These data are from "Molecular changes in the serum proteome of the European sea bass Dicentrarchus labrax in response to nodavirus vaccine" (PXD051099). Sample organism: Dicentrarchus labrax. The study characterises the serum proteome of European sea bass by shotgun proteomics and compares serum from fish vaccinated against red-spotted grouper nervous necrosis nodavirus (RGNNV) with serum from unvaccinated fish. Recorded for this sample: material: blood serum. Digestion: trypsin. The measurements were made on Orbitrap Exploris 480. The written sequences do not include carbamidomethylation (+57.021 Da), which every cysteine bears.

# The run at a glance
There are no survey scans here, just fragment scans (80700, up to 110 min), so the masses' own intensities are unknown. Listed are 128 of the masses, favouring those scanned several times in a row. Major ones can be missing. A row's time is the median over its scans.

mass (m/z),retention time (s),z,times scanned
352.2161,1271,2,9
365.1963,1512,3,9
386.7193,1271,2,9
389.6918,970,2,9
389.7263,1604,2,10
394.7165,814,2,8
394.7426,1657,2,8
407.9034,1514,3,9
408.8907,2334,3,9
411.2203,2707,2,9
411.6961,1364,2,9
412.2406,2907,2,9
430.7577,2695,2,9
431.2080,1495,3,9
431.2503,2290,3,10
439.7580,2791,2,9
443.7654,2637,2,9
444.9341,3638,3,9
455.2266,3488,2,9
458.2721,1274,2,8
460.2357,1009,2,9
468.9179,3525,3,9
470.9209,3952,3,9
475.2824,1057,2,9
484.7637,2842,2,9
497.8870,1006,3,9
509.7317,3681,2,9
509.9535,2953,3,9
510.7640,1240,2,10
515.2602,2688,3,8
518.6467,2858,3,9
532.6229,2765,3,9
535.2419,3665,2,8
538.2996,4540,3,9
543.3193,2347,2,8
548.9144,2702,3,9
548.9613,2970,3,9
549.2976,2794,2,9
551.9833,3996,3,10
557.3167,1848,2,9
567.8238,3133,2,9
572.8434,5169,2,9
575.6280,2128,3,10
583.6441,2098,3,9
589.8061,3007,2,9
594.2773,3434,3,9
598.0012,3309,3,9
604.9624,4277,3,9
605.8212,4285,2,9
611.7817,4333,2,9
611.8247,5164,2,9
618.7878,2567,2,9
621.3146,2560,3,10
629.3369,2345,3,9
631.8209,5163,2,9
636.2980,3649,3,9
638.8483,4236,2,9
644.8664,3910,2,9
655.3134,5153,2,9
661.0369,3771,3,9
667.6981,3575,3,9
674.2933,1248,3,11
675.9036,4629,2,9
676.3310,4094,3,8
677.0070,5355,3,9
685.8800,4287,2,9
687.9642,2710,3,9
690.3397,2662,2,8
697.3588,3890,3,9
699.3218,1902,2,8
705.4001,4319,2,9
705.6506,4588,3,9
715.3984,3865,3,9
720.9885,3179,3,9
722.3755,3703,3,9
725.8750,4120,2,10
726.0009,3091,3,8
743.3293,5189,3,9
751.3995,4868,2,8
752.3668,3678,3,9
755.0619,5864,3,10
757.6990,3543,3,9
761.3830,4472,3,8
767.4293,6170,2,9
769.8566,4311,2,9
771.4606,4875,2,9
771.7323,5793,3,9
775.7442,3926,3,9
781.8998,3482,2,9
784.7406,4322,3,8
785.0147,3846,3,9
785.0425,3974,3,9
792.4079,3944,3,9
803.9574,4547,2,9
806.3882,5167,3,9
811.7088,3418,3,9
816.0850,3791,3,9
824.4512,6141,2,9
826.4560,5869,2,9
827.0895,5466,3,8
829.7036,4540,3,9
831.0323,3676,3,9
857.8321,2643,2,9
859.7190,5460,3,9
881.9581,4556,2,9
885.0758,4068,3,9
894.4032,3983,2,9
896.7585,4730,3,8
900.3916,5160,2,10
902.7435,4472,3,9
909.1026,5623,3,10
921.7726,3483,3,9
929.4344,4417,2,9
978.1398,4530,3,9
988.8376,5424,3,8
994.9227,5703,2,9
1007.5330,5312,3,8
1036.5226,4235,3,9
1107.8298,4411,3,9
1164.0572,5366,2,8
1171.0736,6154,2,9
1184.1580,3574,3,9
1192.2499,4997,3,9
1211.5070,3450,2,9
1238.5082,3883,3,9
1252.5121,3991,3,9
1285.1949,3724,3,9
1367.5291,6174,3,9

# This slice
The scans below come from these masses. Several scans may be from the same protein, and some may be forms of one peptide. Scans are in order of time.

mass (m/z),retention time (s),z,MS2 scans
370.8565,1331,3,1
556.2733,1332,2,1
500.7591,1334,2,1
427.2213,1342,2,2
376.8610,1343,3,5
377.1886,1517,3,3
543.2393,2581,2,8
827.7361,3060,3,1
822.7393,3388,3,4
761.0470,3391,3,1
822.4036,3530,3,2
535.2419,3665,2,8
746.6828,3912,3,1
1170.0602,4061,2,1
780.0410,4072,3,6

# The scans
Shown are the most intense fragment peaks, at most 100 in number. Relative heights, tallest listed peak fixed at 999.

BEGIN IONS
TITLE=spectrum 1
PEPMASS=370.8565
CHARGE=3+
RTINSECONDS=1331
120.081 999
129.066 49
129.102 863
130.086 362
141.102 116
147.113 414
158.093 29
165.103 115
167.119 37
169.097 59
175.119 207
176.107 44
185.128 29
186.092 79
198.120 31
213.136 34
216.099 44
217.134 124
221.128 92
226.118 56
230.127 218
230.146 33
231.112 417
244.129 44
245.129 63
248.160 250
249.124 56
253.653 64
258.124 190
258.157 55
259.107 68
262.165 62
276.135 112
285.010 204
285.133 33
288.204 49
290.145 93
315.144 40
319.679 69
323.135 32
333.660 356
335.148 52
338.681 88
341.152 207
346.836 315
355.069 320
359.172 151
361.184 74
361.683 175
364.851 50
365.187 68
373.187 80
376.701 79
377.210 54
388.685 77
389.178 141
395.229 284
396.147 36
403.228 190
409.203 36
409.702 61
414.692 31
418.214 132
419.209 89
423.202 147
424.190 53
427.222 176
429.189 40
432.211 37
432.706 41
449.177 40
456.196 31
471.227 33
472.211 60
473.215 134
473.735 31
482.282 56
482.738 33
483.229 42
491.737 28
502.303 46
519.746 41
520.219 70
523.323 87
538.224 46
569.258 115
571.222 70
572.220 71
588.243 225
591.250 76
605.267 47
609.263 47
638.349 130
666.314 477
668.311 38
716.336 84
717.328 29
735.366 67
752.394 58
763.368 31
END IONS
Proposed sequence: QFT[-18.0106]NDKFTK (90%)
From: Hephaestin (cp, A0A8C4EKL5)
Peaks accounted for: 120.081 -> immonium F, 129.102 -> y1-H2O, 130.086 -> y1-NH3, 147.113 -> y1, 198.120 -> y3++, 230.146 -> y2-H2O, 248.160 -> y2, 253.653 -> y4-NH3++, 258.124 -> b2-H2O, 259.107 -> b2-NH3, 262.165 -> y4++, 276.135 -> b2, 319.679 -> y5++, 359.172 -> b3, 364.851 -> precursor-H2O+++, 365.187 -> precursor-NH3+++, 376.701 -> y6++, 395.229 -> y3, 409.702 -> y7-NH3++, 418.214 -> y7++, 423.202 -> b7-H2O++, 432.211 -> b7++, 473.215 -> b4, 523.323 -> y4, 571.222 -> b5-NH3, 588.243 -> b5, 638.349 -> y5, 716.336 -> b6, 735.366 -> y6-NH3, 752.394 -> y6

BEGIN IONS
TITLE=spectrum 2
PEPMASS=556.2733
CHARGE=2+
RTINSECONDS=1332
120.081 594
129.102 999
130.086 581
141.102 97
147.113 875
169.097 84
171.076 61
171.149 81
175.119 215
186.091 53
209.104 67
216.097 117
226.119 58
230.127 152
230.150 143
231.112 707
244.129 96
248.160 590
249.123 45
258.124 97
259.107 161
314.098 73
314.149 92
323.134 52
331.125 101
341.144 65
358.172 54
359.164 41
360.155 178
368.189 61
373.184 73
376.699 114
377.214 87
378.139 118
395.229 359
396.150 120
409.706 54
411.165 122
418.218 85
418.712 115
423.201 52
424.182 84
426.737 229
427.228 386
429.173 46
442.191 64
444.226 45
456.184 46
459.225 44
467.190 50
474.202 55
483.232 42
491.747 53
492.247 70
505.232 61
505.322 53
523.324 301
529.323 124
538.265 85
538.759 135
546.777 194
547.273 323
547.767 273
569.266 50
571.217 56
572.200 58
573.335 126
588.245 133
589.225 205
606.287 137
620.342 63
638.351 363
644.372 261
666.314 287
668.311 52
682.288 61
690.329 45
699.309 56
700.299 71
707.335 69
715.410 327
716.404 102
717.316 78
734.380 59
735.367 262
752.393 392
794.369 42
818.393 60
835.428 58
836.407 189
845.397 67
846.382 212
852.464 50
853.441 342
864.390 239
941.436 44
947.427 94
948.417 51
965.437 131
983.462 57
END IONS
Compared with scan 1, this peptide measures about 0.98 Da heavier. Recurring here: scan 1's y1, y2, y3, y4, y5, y6 and y6++. Moved by the same mass: scan 1's b3 to 360.155, b4 to 474.202, b5 to 589.225, b6 to 717.316.
Proposed sequence: [-17.0265]-QFTNDKFTK (99%)
From: Hephaestin (cp, A0A8C4EKL5)
Peaks accounted for: 120.081 -> immonium F, 129.102 -> y1-H2O, 130.086 -> y1-NH3, 147.113 -> y1, 216.097 -> internal TN, 230.150 -> y2-H2O, 231.112 -> a2, 244.129 -> internal DK, 248.160 -> y2, 249.123 -> internal FT, 259.107 -> b2, 331.125 -> internal TND, 358.172 -> internal NDK, 359.164 -> b6++, 360.155 -> b3, 368.189 -> y6-NH3++, 376.699 -> y6++, 377.214 -> y3-H2O, 395.229 -> y3, 418.218 -> y7-H2O++, 418.712 -> y7-NH3++, 424.182 -> b7-NH3++, 427.228 -> y7++, 456.184 -> b4-H2O, 474.202 -> b4, 491.747 -> y8-H2O++, 492.247 -> y8-NH3++, 523.324 -> y4, 547.273 -> precursor-H2O++, 571.217 -> b5-H2O, 572.200 -> b5-NH3, 589.225 -> b5, 620.342 -> y5-H2O, 638.351 -> y5, 699.309 -> b6-H2O, 700.299 -> b6-NH3, 717.316 -> b6, 734.380 -> y6-H2O, 735.367 -> y6-NH3, 752.393 -> y6, 835.428 -> y7-H2O, 836.407 -> y7-NH3, 846.382 -> b7-H2O, 853.441 -> y7, 864.390 -> b7, 947.427 -> b8-H2O, 948.417 -> b8-NH3, 965.437 -> b8

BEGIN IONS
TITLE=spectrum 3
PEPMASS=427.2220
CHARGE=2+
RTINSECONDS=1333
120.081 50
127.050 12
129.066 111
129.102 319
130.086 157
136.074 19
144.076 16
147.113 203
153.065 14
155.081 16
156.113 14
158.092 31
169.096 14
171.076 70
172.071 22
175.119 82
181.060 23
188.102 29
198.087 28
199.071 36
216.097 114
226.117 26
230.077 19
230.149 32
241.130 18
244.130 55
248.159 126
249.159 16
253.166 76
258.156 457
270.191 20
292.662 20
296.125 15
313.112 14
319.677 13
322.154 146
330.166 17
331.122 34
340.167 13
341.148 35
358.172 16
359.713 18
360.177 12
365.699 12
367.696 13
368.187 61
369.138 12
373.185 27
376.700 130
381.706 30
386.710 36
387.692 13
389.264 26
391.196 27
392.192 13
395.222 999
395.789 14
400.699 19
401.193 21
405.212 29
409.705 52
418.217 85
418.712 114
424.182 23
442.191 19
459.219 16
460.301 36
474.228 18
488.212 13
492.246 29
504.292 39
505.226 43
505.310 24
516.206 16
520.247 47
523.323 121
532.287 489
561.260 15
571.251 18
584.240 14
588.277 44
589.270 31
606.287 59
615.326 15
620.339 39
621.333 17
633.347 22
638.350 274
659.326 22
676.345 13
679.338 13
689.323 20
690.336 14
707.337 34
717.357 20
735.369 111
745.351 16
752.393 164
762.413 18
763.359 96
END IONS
Against scan 1, the neutral mass is about 257.12 Da lighter. Shared peaks include that scan's y1, y2, y4, y5, y5++, y6 and y6++. Moved by the same mass: scan 1's b4 to 216.097 (b2 here), b5 to 331.122 (b3 here), b6 to 459.219 (b4 here).
Proposed sequence: TNDKFTK (90%)
From: Hephaestin (cp, A0A8C4EKL5)
Peaks accounted for: 120.081 -> immonium F, 129.102 -> y1-H2O, 130.086 -> y1-NH3, 147.113 -> y1, 188.102 -> a2, 198.087 -> b2-H2O, 199.071 -> b2-NH3, 216.097 -> b2, 230.077 -> internal ND, 230.149 -> y2-H2O, 244.130 -> internal DK, 248.159 -> y2, 313.112 -> b3-H2O, 319.677 -> y5++, 331.122 -> b3, 358.172 -> internal NDK, 367.696 -> y6-H2O++, 368.187 -> y6-NH3++, 376.700 -> y6++, 391.196 -> internal DKF, 418.217 -> precursor-H2O++, 418.712 -> precursor-NH3++, 442.191 -> b4-NH3, 459.219 -> b4, 492.246 -> internal DKFT, 505.310 -> y4-H2O, 523.323 -> y4, 588.277 -> b5-H2O, 606.287 -> b5, 620.339 -> y5-H2O, 638.350 -> y5, 679.338 -> a6, 689.323 -> b6-H2O, 707.337 -> b6, 735.369 -> y6-NH3, 752.393 -> y6

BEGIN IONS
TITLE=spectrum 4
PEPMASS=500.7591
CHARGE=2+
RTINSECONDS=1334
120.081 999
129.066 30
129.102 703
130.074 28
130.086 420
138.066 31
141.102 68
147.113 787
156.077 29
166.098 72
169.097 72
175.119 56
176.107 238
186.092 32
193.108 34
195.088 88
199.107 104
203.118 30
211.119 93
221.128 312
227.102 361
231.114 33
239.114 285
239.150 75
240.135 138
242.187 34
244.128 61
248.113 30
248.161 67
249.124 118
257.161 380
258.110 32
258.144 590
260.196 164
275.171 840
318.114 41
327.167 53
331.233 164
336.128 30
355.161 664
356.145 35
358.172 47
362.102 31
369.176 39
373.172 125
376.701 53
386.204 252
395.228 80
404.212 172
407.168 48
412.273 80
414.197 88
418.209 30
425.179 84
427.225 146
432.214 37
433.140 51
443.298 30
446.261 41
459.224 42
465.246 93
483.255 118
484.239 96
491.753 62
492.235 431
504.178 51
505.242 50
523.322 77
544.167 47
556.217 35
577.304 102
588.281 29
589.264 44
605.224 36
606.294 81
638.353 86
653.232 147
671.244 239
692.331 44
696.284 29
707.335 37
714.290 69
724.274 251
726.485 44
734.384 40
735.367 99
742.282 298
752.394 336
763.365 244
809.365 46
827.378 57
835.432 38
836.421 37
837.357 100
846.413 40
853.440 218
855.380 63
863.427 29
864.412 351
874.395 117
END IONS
Compared with scan 3, the neutral mass is about 147.07 Da heavier. Shared peaks include scan 3's y1, y2, y4, y5, y6 and y6++. Shifted by that mass: scan 3's b4 to 606.294 (b5 here).
Proposed sequence: FTNDKFTK (99%)
From: Hephaestin (cp, A0A8C4EKL5)
Peaks accounted for: 120.081 -> immonium F, 129.102 -> y1-H2O, 130.086 -> y1-NH3, 147.113 -> y1, 221.128 -> a2, 231.114 -> b2-H2O, 248.161 -> y2, 249.124 -> b2, 358.172 -> internal NDK, 376.701 -> y6++, 395.228 -> y3, 427.225 -> y7++, 459.224 -> internal TNDK, 491.753 -> precursor-H2O++, 505.242 -> internal NDKF, 523.322 -> y4, 588.281 -> b5-H2O, 589.264 -> b5-NH3, 606.294 -> b5, 638.353 -> y5, 734.384 -> y6-H2O, 735.367 -> y6-NH3, 752.394 -> y6, 835.432 -> y7-H2O, 836.421 -> y7-NH3, 853.440 -> y7

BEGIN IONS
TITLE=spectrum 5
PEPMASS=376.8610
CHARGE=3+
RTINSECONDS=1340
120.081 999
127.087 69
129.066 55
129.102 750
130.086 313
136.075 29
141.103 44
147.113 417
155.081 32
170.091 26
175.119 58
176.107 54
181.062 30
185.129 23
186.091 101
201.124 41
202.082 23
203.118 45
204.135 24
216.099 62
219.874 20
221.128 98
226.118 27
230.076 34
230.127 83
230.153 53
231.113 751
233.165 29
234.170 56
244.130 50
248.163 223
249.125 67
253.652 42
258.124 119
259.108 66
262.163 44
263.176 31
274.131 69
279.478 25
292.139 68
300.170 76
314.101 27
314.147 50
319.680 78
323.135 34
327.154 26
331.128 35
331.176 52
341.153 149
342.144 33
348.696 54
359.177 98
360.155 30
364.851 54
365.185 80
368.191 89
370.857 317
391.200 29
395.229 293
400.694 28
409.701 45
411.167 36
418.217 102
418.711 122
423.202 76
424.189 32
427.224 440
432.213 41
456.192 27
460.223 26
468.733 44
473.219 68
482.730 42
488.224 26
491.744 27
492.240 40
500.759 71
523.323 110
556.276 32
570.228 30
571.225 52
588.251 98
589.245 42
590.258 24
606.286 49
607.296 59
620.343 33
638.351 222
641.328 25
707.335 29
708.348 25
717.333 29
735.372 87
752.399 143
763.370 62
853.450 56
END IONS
Against scan 2, the neutral mass is about 17.03 Da heavier. Shared peaks include that scan's y1, y2, y3, y4, y5, y6, y7 and y7++.
Proposed sequence: QFTNDKFTK (99%)
From: Hephaestin (cp, A0A8C4EKL5)
Peaks accounted for: 120.081 -> immonium F, 129.102 -> y1-H2O, 130.086 -> y1-NH3, 147.113 -> y1, 202.082 -> internal ND-CO, 216.099 -> internal TN, 221.128 -> internal FT-CO, 230.076 -> internal ND, 230.153 -> y2-H2O, 231.113 -> internal FT-H2O, 244.130 -> internal DK, 248.163 -> y2, 249.125 -> internal FT, 253.652 -> y4-NH3++, 258.124 -> b2-H2O, 259.108 -> b2-NH3, 262.163 -> y4++, 319.680 -> y5++, 331.128 -> internal TND, 359.177 -> b3-H2O, 360.155 -> b3-NH3, 368.191 -> y6-NH3++, 370.857 -> precursor-H2O+++, 391.200 -> internal DKF, 395.229 -> y3, 418.217 -> y7-H2O++, 418.711 -> y7-NH3++, 427.224 -> y7++, 432.213 -> b7-H2O++, 473.219 -> b4-H2O, 482.730 -> b8-H2O++, 492.240 -> y8-NH3++, 500.759 -> y8++, 523.323 -> y4, 620.343 -> y5-H2O, 638.351 -> y5, 735.372 -> y6-NH3, 752.399 -> y6, 853.450 -> y7

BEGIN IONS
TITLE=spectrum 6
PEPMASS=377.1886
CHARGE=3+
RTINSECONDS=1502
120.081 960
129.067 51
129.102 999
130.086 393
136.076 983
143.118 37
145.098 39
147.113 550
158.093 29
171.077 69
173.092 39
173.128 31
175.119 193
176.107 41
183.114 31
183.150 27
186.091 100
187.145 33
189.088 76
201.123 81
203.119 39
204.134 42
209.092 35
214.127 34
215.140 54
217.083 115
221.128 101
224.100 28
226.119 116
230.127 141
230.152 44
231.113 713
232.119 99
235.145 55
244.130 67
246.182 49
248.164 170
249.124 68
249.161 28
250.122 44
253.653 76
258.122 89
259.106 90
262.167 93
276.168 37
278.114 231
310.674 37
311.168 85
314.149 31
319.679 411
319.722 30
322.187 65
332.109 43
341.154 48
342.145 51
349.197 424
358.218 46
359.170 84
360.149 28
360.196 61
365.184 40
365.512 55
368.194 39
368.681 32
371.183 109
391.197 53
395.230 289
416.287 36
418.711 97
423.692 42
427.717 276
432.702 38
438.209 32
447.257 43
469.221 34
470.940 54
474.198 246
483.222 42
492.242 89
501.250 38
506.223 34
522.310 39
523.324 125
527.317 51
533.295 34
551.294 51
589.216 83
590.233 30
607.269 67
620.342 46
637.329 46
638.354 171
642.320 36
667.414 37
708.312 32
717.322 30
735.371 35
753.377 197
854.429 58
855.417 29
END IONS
Against scan 5, the neutral mass is about 0.98 Da heavier. Recurring here: that scan's y1, y2, y3, y4, y4++, y5 and y5++. Shifted by that mass, divided by the ion's charge: that scan's y6 to 753.377, y7 to 854.429, y7++ to 427.717, y8++ to 501.250.
Proposed sequence: QFTN[+0.9840]DKFTK (99%)
From: Hephaestin (cp, A0A8C4EKL5)
Peaks accounted for: 120.081 -> immonium F, 129.102 -> y1-H2O, 130.086 -> y1-NH3, 147.113 -> y1, 189.088 -> internal TN[+0.9840]-CO, 217.083 -> internal TN[+0.9840], 221.128 -> internal FT-CO, 230.152 -> y2-H2O, 231.113 -> internal FT-H2O, 244.130 -> internal DK, 248.164 -> y2, 249.124 -> internal FT, 253.653 -> y4-NH3++, 258.122 -> b2-H2O, 259.106 -> b2-NH3, 262.167 -> y4++, 276.168 -> internal KF, 310.674 -> y5-H2O++, 311.168 -> y5-NH3++, 319.679 -> y5++, 332.109 -> internal TN[+0.9840]D, 359.170 -> b3-H2O, 360.149 -> b3-NH3, 368.681 -> y6-NH3++, 371.183 -> precursor-H2O+++, 391.197 -> internal DKF, 395.230 -> y3, 418.711 -> y7-H2O++, 427.717 -> y7++, 432.702 -> b7-H2O++, 474.198 -> b4-H2O, 483.222 -> b8-H2O++, 492.242 -> y8-H2O++, 501.250 -> y8++, 506.223 -> internal N[+0.9840]DKF, 523.324 -> y4, 620.342 -> y5-H2O, 638.354 -> y5, 717.322 -> b6-H2O, 735.371 -> y6-H2O, 753.377 -> y6, 854.429 -> y7

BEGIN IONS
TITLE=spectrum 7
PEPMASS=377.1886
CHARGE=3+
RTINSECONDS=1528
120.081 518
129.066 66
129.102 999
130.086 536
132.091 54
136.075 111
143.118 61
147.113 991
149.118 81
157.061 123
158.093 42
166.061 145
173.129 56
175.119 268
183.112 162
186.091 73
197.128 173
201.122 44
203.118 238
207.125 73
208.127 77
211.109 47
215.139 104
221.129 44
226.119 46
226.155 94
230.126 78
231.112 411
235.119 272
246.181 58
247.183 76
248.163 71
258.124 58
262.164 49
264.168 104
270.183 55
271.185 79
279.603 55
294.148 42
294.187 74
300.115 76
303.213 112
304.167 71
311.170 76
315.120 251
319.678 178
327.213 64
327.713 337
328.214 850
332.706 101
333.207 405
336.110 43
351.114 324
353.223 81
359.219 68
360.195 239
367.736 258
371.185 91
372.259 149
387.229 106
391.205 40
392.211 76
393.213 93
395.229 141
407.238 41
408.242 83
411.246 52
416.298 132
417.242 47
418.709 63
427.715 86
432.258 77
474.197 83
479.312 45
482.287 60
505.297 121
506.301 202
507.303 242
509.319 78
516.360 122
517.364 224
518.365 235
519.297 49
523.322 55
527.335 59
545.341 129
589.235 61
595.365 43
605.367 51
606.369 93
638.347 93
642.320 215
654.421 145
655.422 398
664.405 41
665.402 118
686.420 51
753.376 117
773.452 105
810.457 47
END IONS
The same precursor as scan 6 and at about the same time. The peaks in common include scan 6's y2, y3, y4, y4++, y5, y5++, y6 and y7++.
Proposed sequence: QFTN[+0.9840]DKFTK (99%)
From: Hephaestin (cp, A0A8C4EKL5)
Peaks accounted for: 120.081 -> immonium F, 129.102 -> y1-H2O, 130.086 -> y1-NH3, 147.113 -> y1, 248.163 -> y2, 258.124 -> b2-H2O, 262.164 -> y4++, 319.678 -> y5++, 371.185 -> precursor-H2O+++, 395.229 -> y3, 418.709 -> y7-H2O++, 427.715 -> y7++, 474.197 -> b4-H2O, 506.301 -> y4-NH3, 523.322 -> y4, 638.347 -> y5, 753.376 -> y6

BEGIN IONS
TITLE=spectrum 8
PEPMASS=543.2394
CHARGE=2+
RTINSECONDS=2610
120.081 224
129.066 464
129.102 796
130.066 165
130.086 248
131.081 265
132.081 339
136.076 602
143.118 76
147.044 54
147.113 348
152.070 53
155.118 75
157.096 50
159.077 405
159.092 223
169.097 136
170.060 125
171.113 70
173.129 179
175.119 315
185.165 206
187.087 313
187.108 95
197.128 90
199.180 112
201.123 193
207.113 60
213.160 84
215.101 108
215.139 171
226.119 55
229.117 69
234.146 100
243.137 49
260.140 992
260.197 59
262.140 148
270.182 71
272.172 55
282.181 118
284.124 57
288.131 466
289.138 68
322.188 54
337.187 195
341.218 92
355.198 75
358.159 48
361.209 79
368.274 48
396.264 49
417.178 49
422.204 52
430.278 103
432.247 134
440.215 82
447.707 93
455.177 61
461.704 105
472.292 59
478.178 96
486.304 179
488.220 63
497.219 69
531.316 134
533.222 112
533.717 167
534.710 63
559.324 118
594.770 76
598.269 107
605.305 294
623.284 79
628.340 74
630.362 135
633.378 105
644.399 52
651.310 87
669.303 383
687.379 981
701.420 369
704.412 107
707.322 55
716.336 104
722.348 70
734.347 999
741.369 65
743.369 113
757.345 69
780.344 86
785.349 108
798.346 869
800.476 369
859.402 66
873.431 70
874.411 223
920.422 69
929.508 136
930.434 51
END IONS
Proposed sequence: TWEAEM[+15.9949]FR (99%)
From: Hephaestin (cp, A0A8C4EKL5)
Peaks accounted for: 120.081 -> immonium F, 159.092 -> immonium W, 175.119 -> y1, 260.140 -> a2, 322.188 -> y2, 417.178 -> b3, 598.269 -> y4, 605.305 -> y5-CH4SO, 669.303 -> y5, 734.347 -> y6-CH4SO, 798.346 -> y6, 920.422 -> y7-CH4SO

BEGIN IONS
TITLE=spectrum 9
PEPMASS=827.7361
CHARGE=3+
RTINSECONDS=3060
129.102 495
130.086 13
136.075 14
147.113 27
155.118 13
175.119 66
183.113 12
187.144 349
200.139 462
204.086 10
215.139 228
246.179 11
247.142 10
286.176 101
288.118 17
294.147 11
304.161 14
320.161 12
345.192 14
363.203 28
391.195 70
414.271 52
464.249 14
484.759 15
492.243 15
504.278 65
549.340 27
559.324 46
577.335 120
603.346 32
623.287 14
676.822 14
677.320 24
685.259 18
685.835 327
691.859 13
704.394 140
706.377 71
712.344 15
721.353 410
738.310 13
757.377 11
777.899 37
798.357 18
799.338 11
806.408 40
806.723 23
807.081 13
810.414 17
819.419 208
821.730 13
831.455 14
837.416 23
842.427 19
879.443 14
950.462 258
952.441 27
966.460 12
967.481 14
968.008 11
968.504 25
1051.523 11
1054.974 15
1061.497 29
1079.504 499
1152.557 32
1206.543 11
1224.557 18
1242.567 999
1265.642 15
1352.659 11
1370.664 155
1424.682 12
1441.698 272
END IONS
Proposed sequence: TADMEHLGIMGPM[+15.9949]IHADVGDKVK (75%) or TADMEHLGIM[+15.9949]GPMIHADVGDKVK (15%)
From: Hephaestin (cp, A0A8C4EKL5)
Peaks accounted for, taking the likeliest candidate: 129.102 -> y1-H2O, 130.086 -> y1-NH3, 147.113 -> y1, 246.179 -> y2, 288.118 -> b3, 484.759 -> y9++, 685.259 -> b6, 691.859 -> y13++, 757.377 -> y14++, 798.357 -> b7, 821.730 -> precursor-H2O+++, 831.455 -> y8, 842.427 -> y16++, 968.504 -> y9
Another precursor seems to contribute: TIAKYEMDTVLSER (2+, m/z 828.42): 175.119 -> y1, 215.139 -> b2, 286.176 -> b3, 304.161 -> y2, 391.195 -> y3, 414.271 -> b4, 504.278 -> y4, 577.335 -> b5, 603.346 -> y5, 704.394 -> y6, 706.377 -> b6, 819.419 -> y7, 837.416 -> b7, 950.462 -> y8, 952.441 -> b8, 1079.504 -> y9, 1152.557 -> b10, 1242.567 -> y10, 1265.642 -> b11, 1370.664 -> y11, 1441.698 -> y12

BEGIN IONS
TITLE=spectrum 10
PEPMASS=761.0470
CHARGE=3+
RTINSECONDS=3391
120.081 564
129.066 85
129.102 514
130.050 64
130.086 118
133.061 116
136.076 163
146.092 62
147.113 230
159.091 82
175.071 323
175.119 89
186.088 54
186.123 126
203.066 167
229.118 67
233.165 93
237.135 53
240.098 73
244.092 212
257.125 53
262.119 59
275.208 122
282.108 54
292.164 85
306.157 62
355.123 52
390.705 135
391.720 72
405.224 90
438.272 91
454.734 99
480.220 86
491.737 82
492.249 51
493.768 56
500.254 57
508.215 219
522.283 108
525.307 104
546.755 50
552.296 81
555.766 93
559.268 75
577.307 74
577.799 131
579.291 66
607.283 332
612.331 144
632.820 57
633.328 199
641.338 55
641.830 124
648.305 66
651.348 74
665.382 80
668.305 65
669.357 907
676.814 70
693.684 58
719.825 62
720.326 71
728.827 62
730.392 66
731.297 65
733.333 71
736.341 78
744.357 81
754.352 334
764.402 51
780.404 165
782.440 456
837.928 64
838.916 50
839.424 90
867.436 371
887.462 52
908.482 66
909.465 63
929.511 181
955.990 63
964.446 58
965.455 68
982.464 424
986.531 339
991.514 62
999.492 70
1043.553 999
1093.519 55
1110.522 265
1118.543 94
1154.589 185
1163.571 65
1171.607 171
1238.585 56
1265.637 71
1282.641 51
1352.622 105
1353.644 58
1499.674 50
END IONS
Proposed sequence: DSPAHVFLDQQGGFIGSSYKK (99%)
From: Hephaestin (cp, A0A8C4EKL5)
Peaks accounted for: 120.081 -> immonium F, 129.102 -> y1-H2O, 130.086 -> y1-NH3, 136.076 -> immonium Y, 147.113 -> y1, 175.071 -> a2, 186.088 -> internal QG, 203.066 -> b2, 229.118 -> internal LD, 237.135 -> internal HV, 244.092 -> internal DQ, 257.125 -> internal QQ, 262.119 -> internal GGF, 275.208 -> y2, 282.108 -> b3-H2O, 292.164 -> internal YK, 306.157 -> internal PAH, 391.720 -> y7++, 405.224 -> internal PAHV, 438.272 -> y3, 480.220 -> a5, 491.737 -> b9++, 493.768 -> y9++, 508.215 -> b5, 522.283 -> y10++, 525.307 -> y4, 546.755 -> b10-H2O++, 552.296 -> internal PAHVF, 555.766 -> b10++, 577.307 -> y11-H2O++, 577.799 -> y11-NH3++, 579.291 -> a6, 607.283 -> b6, 612.331 -> y5, 641.338 -> y12-H2O++, 641.830 -> y12-NH3++, 648.305 -> b12++, 651.348 -> y6-H2O, 668.305 -> b13-NH3++, 669.357 -> y6, 676.814 -> b13++, 736.341 -> b7-H2O, 754.352 -> b7, 764.402 -> y14++, 782.440 -> y7, 837.928 -> y15++, 867.436 -> b8, 887.462 -> y16++, 929.511 -> y8, 955.990 -> y17++, 964.446 -> b9-H2O, 965.455 -> b9-H2O 13C, 982.464 -> b9, 986.531 -> y9, 991.514 -> y18++, 1043.553 -> y10, 1110.522 -> b10, 1154.589 -> y11-NH3, 1171.607 -> y11, 1238.585 -> b11, 1282.641 -> y12-NH3, 1352.622 -> b13

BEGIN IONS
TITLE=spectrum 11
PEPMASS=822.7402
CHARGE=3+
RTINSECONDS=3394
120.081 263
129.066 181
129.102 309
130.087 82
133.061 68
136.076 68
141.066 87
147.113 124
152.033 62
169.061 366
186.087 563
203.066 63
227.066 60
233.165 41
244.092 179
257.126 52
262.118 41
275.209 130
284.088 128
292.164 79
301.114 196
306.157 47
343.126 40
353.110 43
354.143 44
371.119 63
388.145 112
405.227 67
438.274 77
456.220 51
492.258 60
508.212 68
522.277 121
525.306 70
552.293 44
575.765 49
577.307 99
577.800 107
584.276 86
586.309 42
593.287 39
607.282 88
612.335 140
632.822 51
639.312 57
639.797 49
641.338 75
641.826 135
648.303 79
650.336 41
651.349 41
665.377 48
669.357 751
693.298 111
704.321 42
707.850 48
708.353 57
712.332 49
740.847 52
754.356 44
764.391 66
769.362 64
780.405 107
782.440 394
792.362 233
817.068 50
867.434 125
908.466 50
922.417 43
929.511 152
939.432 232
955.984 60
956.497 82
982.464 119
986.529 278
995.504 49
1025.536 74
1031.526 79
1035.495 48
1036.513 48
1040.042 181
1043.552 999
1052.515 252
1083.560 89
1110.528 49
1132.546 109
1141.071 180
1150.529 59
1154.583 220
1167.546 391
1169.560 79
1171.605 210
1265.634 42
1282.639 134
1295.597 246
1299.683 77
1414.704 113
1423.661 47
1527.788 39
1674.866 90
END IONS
Relative to scan 10, the neutral mass is about 185.08 Da heavier. Shared peaks include scan 10's y7, y8, y9, y10, y10++, y11, y14++ and y17++. Moved by the same mass: that scan's b2 to 388.145 (b4 here), b5 to 693.298 (b7 here), b6 to 792.362 (b8 here), b7 to 939.432 (b9 here), b8 to 1052.515 (b10 here).
Proposed sequence: GQDSPAHVFLDQQGGFIGSSYKK (99%)
From: Hephaestin (cp, A0A8C4EKL5)
Peaks accounted for: 120.081 -> immonium F, 129.102 -> y1-H2O, 130.087 -> y1-NH3, 136.076 -> immonium Y, 147.113 -> y1, 169.061 -> b2-NH3, 186.087 -> b2, 203.066 -> internal DS, 244.092 -> internal QD, 257.126 -> internal QQ, 262.118 -> internal GGF, 275.209 -> y2, 284.088 -> b3-NH3, 292.164 -> internal YK, 301.114 -> b3, 306.157 -> internal PAH, 371.119 -> b4-NH3, 388.145 -> b4, 405.227 -> internal PAHV, 438.274 -> y3, 522.277 -> y10++, 525.306 -> y4, 552.293 -> internal PAHVF, 575.765 -> b11-NH3++, 577.307 -> y11-H2O++, 577.800 -> y11-NH3++, 584.276 -> b11++, 586.309 -> y11++, 612.335 -> y5, 639.312 -> b12-H2O++, 639.797 -> b12-NH3++, 641.338 -> y12-H2O++, 641.826 -> y12-NH3++, 648.303 -> b12++, 650.336 -> y12++, 651.349 -> y6-H2O, 665.377 -> internal PAHVFL, 669.357 -> y6, 693.298 -> b7, 707.850 -> y13++, 708.353 -> y13++ 13C, 712.332 -> b13++, 740.847 -> b14++, 764.391 -> y14++, 769.362 -> b15++, 782.440 -> y7, 792.362 -> b8, 817.068 -> precursor-NH3+++, 922.417 -> b9-NH3, 929.511 -> y8, 939.432 -> b9, 955.984 -> y17++, 986.529 -> y9, 1025.536 -> y10-H2O, 1031.526 -> y19-NH3++, 1035.495 -> b10-NH3, 1040.042 -> y19++, 1043.552 -> y10, 1052.515 -> b10, 1083.560 -> y20++, 1132.546 -> y21-NH3++, 1141.071 -> y21++, 1150.529 -> b11-NH3, 1154.583 -> y11-NH3, 1167.546 -> b11, 1171.605 -> y11, 1282.639 -> y12-NH3, 1295.597 -> b12, 1299.683 -> y12, 1414.704 -> y13, 1423.661 -> b13, 1527.788 -> y14, 1674.866 -> y15

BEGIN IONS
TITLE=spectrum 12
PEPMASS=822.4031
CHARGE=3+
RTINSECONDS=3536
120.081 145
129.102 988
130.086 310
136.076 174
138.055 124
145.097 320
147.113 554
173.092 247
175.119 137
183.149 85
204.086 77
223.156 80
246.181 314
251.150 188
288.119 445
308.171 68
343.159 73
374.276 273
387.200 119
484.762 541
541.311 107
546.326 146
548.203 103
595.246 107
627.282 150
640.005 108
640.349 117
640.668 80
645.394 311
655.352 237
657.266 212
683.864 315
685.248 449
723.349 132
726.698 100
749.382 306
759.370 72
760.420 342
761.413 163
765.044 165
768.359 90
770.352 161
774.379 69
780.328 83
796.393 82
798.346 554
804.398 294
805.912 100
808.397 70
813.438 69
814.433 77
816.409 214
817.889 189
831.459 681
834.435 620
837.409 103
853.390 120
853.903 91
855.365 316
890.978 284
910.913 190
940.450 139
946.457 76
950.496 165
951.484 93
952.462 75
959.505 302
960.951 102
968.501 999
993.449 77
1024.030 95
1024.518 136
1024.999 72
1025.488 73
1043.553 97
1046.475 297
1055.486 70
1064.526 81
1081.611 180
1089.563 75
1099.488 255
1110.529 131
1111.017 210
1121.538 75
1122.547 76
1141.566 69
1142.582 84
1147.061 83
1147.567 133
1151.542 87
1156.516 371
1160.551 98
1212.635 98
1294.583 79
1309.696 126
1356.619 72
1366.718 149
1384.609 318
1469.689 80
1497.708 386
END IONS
Proposed sequence: TADMEHLGIMGPMIHADVGDKVK (99%)
From: Hephaestin (cp, A0A8C4EKL5)
Peaks accounted for: 129.102 -> y1-H2O, 130.086 -> y1-NH3, 145.097 -> a2, 147.113 -> y1, 173.092 -> b2, 223.156 -> internal HL-CO, 246.181 -> y2, 251.150 -> internal HL, 288.119 -> b3, 308.171 -> internal HLG, 343.159 -> internal ADVG, 374.276 -> y3, 484.762 -> y9++, 546.326 -> y5, 548.203 -> b5, 627.282 -> b12++, 645.394 -> y6, 655.352 -> y12++, 683.864 -> y13++, 726.698 -> y20+++, 749.382 -> y14++, 760.420 -> y7, 765.044 -> y21+++, 770.352 -> a7, 780.328 -> b7-H2O, 798.346 -> b7, 813.438 -> y8-H2O, 814.433 -> y8-NH3, 816.409 -> precursor-H2O+++, 831.459 -> y8, 834.435 -> y16++, 853.390 -> b16++, 855.365 -> b8, 890.978 -> y17++, 910.913 -> b17++, 950.496 -> y9-H2O, 951.484 -> y9-NH3, 959.505 -> y18++, 1024.030 -> y19++, 1046.475 -> b20++, 1081.611 -> y10, 1099.488 -> b10, 1110.529 -> b21++, 1147.061 -> y21++, 1147.567 -> y21++ 13C, 1151.542 -> b22-NH3++, 1156.516 -> b11, 1212.635 -> y11, 1309.696 -> y12, 1356.619 -> a13, 1366.718 -> y13, 1384.609 -> b13

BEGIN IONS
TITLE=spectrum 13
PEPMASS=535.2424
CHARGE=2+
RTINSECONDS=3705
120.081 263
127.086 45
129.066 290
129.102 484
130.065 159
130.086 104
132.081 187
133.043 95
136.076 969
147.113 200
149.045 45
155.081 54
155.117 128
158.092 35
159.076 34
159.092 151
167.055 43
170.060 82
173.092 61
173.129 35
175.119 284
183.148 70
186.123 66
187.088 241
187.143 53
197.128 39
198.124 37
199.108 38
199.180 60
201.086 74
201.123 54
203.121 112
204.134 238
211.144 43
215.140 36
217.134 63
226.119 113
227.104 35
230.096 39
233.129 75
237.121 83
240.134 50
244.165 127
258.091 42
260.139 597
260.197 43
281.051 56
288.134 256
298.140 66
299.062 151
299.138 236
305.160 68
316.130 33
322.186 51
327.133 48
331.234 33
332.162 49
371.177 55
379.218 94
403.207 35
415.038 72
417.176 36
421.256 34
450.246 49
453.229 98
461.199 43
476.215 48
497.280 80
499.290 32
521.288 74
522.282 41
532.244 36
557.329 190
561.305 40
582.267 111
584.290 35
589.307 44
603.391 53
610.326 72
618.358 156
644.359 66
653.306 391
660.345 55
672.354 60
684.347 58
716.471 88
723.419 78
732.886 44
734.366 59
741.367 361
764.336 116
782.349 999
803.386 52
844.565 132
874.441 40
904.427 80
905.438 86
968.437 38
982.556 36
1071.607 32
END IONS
Compared with scan 8, this peptide measures about 15.99 Da lighter. The peaks in common include scan 8's b3, y1 and y2. Shifted by that mass: scan 8's y4 to 582.267, y5 to 653.306, y6 to 782.349.
Proposed sequence: TWEAEMFR (99%)
From: Hephaestin (cp, A0A8C4EKL5)
Peaks accounted for: 120.081 -> immonium F, 158.092 -> y1-NH3, 159.092 -> immonium W, 175.119 -> y1, 260.139 -> a2, 288.134 -> b2, 305.160 -> y2-NH3, 322.186 -> y2, 417.176 -> b3, 453.229 -> y3, 582.267 -> y4, 653.306 -> y5, 764.336 -> y6-H2O, 782.349 -> y6, 968.437 -> y7

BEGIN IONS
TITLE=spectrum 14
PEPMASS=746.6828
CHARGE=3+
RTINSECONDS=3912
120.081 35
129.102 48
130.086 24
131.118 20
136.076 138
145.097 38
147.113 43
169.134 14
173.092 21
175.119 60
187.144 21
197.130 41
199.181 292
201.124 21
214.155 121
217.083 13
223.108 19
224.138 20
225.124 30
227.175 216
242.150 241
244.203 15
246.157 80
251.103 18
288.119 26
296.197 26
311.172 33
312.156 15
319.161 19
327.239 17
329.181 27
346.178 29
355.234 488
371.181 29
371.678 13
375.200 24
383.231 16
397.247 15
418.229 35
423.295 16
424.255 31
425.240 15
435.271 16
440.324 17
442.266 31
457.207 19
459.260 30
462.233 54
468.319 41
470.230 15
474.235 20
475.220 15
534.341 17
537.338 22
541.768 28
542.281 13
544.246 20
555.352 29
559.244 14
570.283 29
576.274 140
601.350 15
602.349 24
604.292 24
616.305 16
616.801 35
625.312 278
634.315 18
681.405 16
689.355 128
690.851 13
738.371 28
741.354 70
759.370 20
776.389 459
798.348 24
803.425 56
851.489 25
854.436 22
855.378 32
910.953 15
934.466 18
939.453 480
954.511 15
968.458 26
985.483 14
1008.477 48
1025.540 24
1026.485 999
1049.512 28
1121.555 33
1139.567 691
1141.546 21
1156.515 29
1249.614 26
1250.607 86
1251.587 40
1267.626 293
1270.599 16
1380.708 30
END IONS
Relative to scan 12, this peptide measures about 227.16 Da lighter. Shared peaks include that scan's b2, b3, b7, b8, b11 and y1. Moved by the same mass, divided by the ion's charge: that scan's y5 to 319.161 (y3 here), y6 to 418.229 (y4 here), y8 to 604.292 (y6 here), y9++ to 371.181 (y7++ here), y10 to 854.436 (y8 here).
Proposed sequence: TADMEHLGIMGPMIHADVGDK (99%)
From: Hephaestin (cp, A0A8C4EKL5)
Peaks accounted for: 129.102 -> y1-H2O, 130.086 -> y1-NH3, 145.097 -> a2, 147.113 -> y1, 173.092 -> b2, 288.119 -> b3, 319.161 -> y3, 371.181 -> y7++, 418.229 -> y4, 541.768 -> y10++, 570.283 -> y11++, 604.292 -> y6, 741.354 -> y7, 798.348 -> b7, 854.436 -> y8, 855.378 -> b8, 968.458 -> b9, 985.483 -> y9, 1121.555 -> y11-H2O, 1139.567 -> y11, 1156.515 -> b11, 1270.599 -> y12
Another precursor seems to contribute: ILQLSYSLNSEAR (2+, m/z 747.40): 175.119 -> y1, 227.175 -> b2, 246.157 -> y2, 355.234 -> b3, 375.200 -> y3, 462.233 -> y4, 468.319 -> b4, 555.352 -> b5, 576.274 -> y5, 689.355 -> y6, 776.389 -> y7, 939.453 -> y8, 1026.485 -> y9, 1267.626 -> y11, 1380.708 -> y12

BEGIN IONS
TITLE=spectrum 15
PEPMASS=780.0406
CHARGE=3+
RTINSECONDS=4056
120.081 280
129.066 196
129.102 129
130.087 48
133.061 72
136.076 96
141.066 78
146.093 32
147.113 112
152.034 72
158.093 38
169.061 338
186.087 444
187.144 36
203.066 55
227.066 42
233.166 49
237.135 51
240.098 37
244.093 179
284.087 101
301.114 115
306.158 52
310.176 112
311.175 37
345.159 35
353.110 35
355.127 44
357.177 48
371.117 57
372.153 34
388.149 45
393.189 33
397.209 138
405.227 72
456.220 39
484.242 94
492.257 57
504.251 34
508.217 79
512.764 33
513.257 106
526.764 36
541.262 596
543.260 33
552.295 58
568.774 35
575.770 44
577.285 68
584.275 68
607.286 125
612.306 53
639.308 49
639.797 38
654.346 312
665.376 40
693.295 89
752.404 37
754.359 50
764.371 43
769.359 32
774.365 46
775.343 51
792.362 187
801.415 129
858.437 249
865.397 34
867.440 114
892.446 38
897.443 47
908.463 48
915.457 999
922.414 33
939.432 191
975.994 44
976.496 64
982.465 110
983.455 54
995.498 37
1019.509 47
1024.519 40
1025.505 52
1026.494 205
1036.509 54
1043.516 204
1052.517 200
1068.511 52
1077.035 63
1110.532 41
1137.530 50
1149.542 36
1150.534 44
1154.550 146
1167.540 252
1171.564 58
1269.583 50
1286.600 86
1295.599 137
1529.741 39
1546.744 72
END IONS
Relative to scan 11, this peptide measures about 128.10 Da lighter. Shared peaks include that scan's b8, b9, b10, b11, b11++, b12, b15++ and y1. Moved by the same mass: that scan's y3 to 310.176 (y2 here), y4 to 397.209 (y3 here), y5 to 484.242 (y4 here), y6 to 541.262 (y5 here), y7 to 654.346 (y6 here).
Proposed sequence: GQDSPAHVFLDQQGGFIGSSYK (99%)
From: Hephaestin (cp, A0A8C4EKL5)
Peaks accounted for: 120.081 -> immonium F, 129.102 -> y1-H2O, 130.087 -> y1-NH3, 136.076 -> immonium Y, 147.113 -> y1, 158.093 -> a2, 169.061 -> b2-NH3, 186.087 -> b2, 203.066 -> internal DS, 237.135 -> internal HV, 244.093 -> internal QD, 284.087 -> b3-NH3, 301.114 -> b3, 306.158 -> internal PAH, 310.176 -> y2, 357.177 -> internal LDQ, 371.117 -> b4-NH3, 372.153 -> internal DQQ, 388.149 -> b4, 393.189 -> internal SPAH, 397.209 -> y3, 405.227 -> internal PAHV, 484.242 -> y4, 513.257 -> y10-H2O++, 526.764 -> b10++, 541.262 -> y5, 552.295 -> internal PAHVF, 577.285 -> y11-H2O++, 584.275 -> b11++, 639.797 -> b12-NH3++, 654.346 -> y6, 665.376 -> internal PAHVFL, 693.295 -> b7, 764.371 -> a8, 769.359 -> b15++, 774.365 -> precursor-NH3+++, 775.343 -> b8-NH3, 792.362 -> b8, 801.415 -> y7, 858.437 -> y8, 897.443 -> y9-H2O, 915.457 -> y9, 922.414 -> b9-NH3, 939.432 -> b9, 975.994 -> y18++, 976.496 -> y18++ 13C, 1019.509 -> y19++, 1024.519 -> a10, 1025.505 -> y10-H2O, 1026.494 -> y10-NH3, 1043.516 -> y10, 1052.517 -> b10, 1068.511 -> y20-NH3++, 1149.542 -> b11-H2O, 1154.550 -> y11-NH3, 1167.540 -> b11, 1171.564 -> y11, 1269.583 -> y12-NH3, 1286.600 -> y12, 1295.599 -> b12, 1529.741 -> y14-NH3, 1546.744 -> y14

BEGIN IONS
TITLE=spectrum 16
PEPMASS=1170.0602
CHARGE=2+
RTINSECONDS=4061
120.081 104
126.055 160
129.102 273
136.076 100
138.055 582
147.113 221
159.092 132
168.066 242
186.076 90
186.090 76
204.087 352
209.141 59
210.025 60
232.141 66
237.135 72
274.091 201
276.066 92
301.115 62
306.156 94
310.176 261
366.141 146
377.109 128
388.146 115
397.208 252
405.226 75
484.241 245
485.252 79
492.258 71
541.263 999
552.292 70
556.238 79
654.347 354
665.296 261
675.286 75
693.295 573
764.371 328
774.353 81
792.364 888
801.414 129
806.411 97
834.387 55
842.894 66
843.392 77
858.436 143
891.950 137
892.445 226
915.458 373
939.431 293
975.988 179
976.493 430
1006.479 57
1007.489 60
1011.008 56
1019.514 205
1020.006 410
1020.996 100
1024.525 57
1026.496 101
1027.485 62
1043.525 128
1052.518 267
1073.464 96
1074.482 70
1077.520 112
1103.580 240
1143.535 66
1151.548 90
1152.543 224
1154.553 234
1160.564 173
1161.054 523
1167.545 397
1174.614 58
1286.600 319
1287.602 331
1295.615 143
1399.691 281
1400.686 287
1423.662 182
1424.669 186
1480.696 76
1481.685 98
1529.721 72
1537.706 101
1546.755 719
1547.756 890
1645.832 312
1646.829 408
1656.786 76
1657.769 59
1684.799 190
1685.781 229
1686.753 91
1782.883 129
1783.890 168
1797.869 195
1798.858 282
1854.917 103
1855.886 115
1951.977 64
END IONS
Proposed sequence: GQDSPAHVFLDQQGGFIGSSYK at M+1 (99%)
From: Hephaestin (cp, A0A8C4EKL5)
Peaks accounted for: 120.081 -> immonium F, 129.102 -> y1-H2O, 136.076 -> immonium Y, 147.113 -> y1, 186.090 -> b2, 209.141 -> internal HV-CO, 237.135 -> internal HV, 301.115 -> b3, 306.156 -> internal PAH, 310.176 -> y2, 388.146 -> b4, 397.208 -> y3, 405.226 -> internal PAHV, 484.241 -> y4, 541.263 -> y5, 552.292 -> internal PAHVF, 556.238 -> b6, 654.347 -> y6, 665.296 -> a7, 675.286 -> b7-H2O, 693.295 -> b7, 764.371 -> a8, 774.353 -> b8-H2O, 792.364 -> b8, 801.414 -> y7, 834.387 -> b16-NH3++, 842.894 -> b16++, 843.392 -> b16++ 13C, 858.436 -> y8, 891.950 -> y16++, 892.445 -> y16++ 13C, 915.458 -> y9, 939.431 -> b9, 975.988 -> y18++, 976.493 -> y18++ 13C, 1019.514 -> y19++, 1024.525 -> a10, 1026.496 -> y10-NH3, 1043.525 -> y10, 1052.518 -> b10, 1154.553 -> y11-NH3, 1160.564 -> precursor-H2O++, 1161.054 -> precursor-NH3++, 1167.545 -> b11, 1286.600 -> y12, 1287.602 -> y12 13C, 1295.615 -> b12, 1399.691 -> y13, 1400.686 -> y13 13C, 1423.662 -> b13, 1424.669 -> b13 13C, 1480.696 -> b14, 1529.721 -> y14-NH3, 1537.706 -> b15, 1546.755 -> y14, 1547.756 -> y14 13C, 1645.832 -> y15, 1646.829 -> y15 13C, 1782.883 -> y16, 1783.890 -> y16 13C, 1797.869 -> b17, 1798.858 -> b17 13C

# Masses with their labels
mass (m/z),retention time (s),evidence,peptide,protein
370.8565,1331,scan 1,QFT[-18.0106]NDKFTK,Hephaestin (A0A8C4EKL5)
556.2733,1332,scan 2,[-17.0265]-QFTNDKFTK,Hephaestin (A0A8C4EKL5)
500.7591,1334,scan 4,FTNDKFTK,Hephaestin (A0A8C4EKL5)
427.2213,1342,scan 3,TNDKFTK,Hephaestin (A0A8C4EKL5)
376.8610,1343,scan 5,QFTNDKFTK,Hephaestin (A0A8C4EKL5)
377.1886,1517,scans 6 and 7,QFTN[+0.9840]DKFTK,Hephaestin (A0A8C4EKL5)
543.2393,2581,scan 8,TWEAEM[+15.9949]FR,Hephaestin (A0A8C4EKL5)
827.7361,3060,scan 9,TADMEHLGIMGPM[+15.9949]IHADVGDKVK (site uncertain),Hephaestin (A0A8C4EKL5)
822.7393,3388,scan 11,GQDSPAHVFLDQQGGFIGSSYKK,Hephaestin (A0A8C4EKL5)
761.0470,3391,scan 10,DSPAHVFLDQQGGFIGSSYKK,Hephaestin (A0A8C4EKL5)
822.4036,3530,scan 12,TADMEHLGIMGPMIHADVGDKVK,Hephaestin (A0A8C4EKL5)
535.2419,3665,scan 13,TWEAEMFR,Hephaestin (A0A8C4EKL5)
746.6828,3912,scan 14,TADMEHLGIMGPMIHADVGDK,Hephaestin (A0A8C4EKL5)
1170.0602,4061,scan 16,GQDSPAHVFLDQQGGFIGSSYK at M+1,Hephaestin (A0A8C4EKL5)
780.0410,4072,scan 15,GQDSPAHVFLDQQGGFIGSSYK,Hephaestin (A0A8C4EKL5)

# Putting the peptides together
- Scans 1, 2, 3, 4, 5, 6, 7, 8, 9, 10, 11, 12, 13, 14, 15 and 16: 9 peptides of Hephaestin (cp, A0A8C4EKL5). These scans cover residues 755-785, 790-798 and 803-825 of its 1073 residues.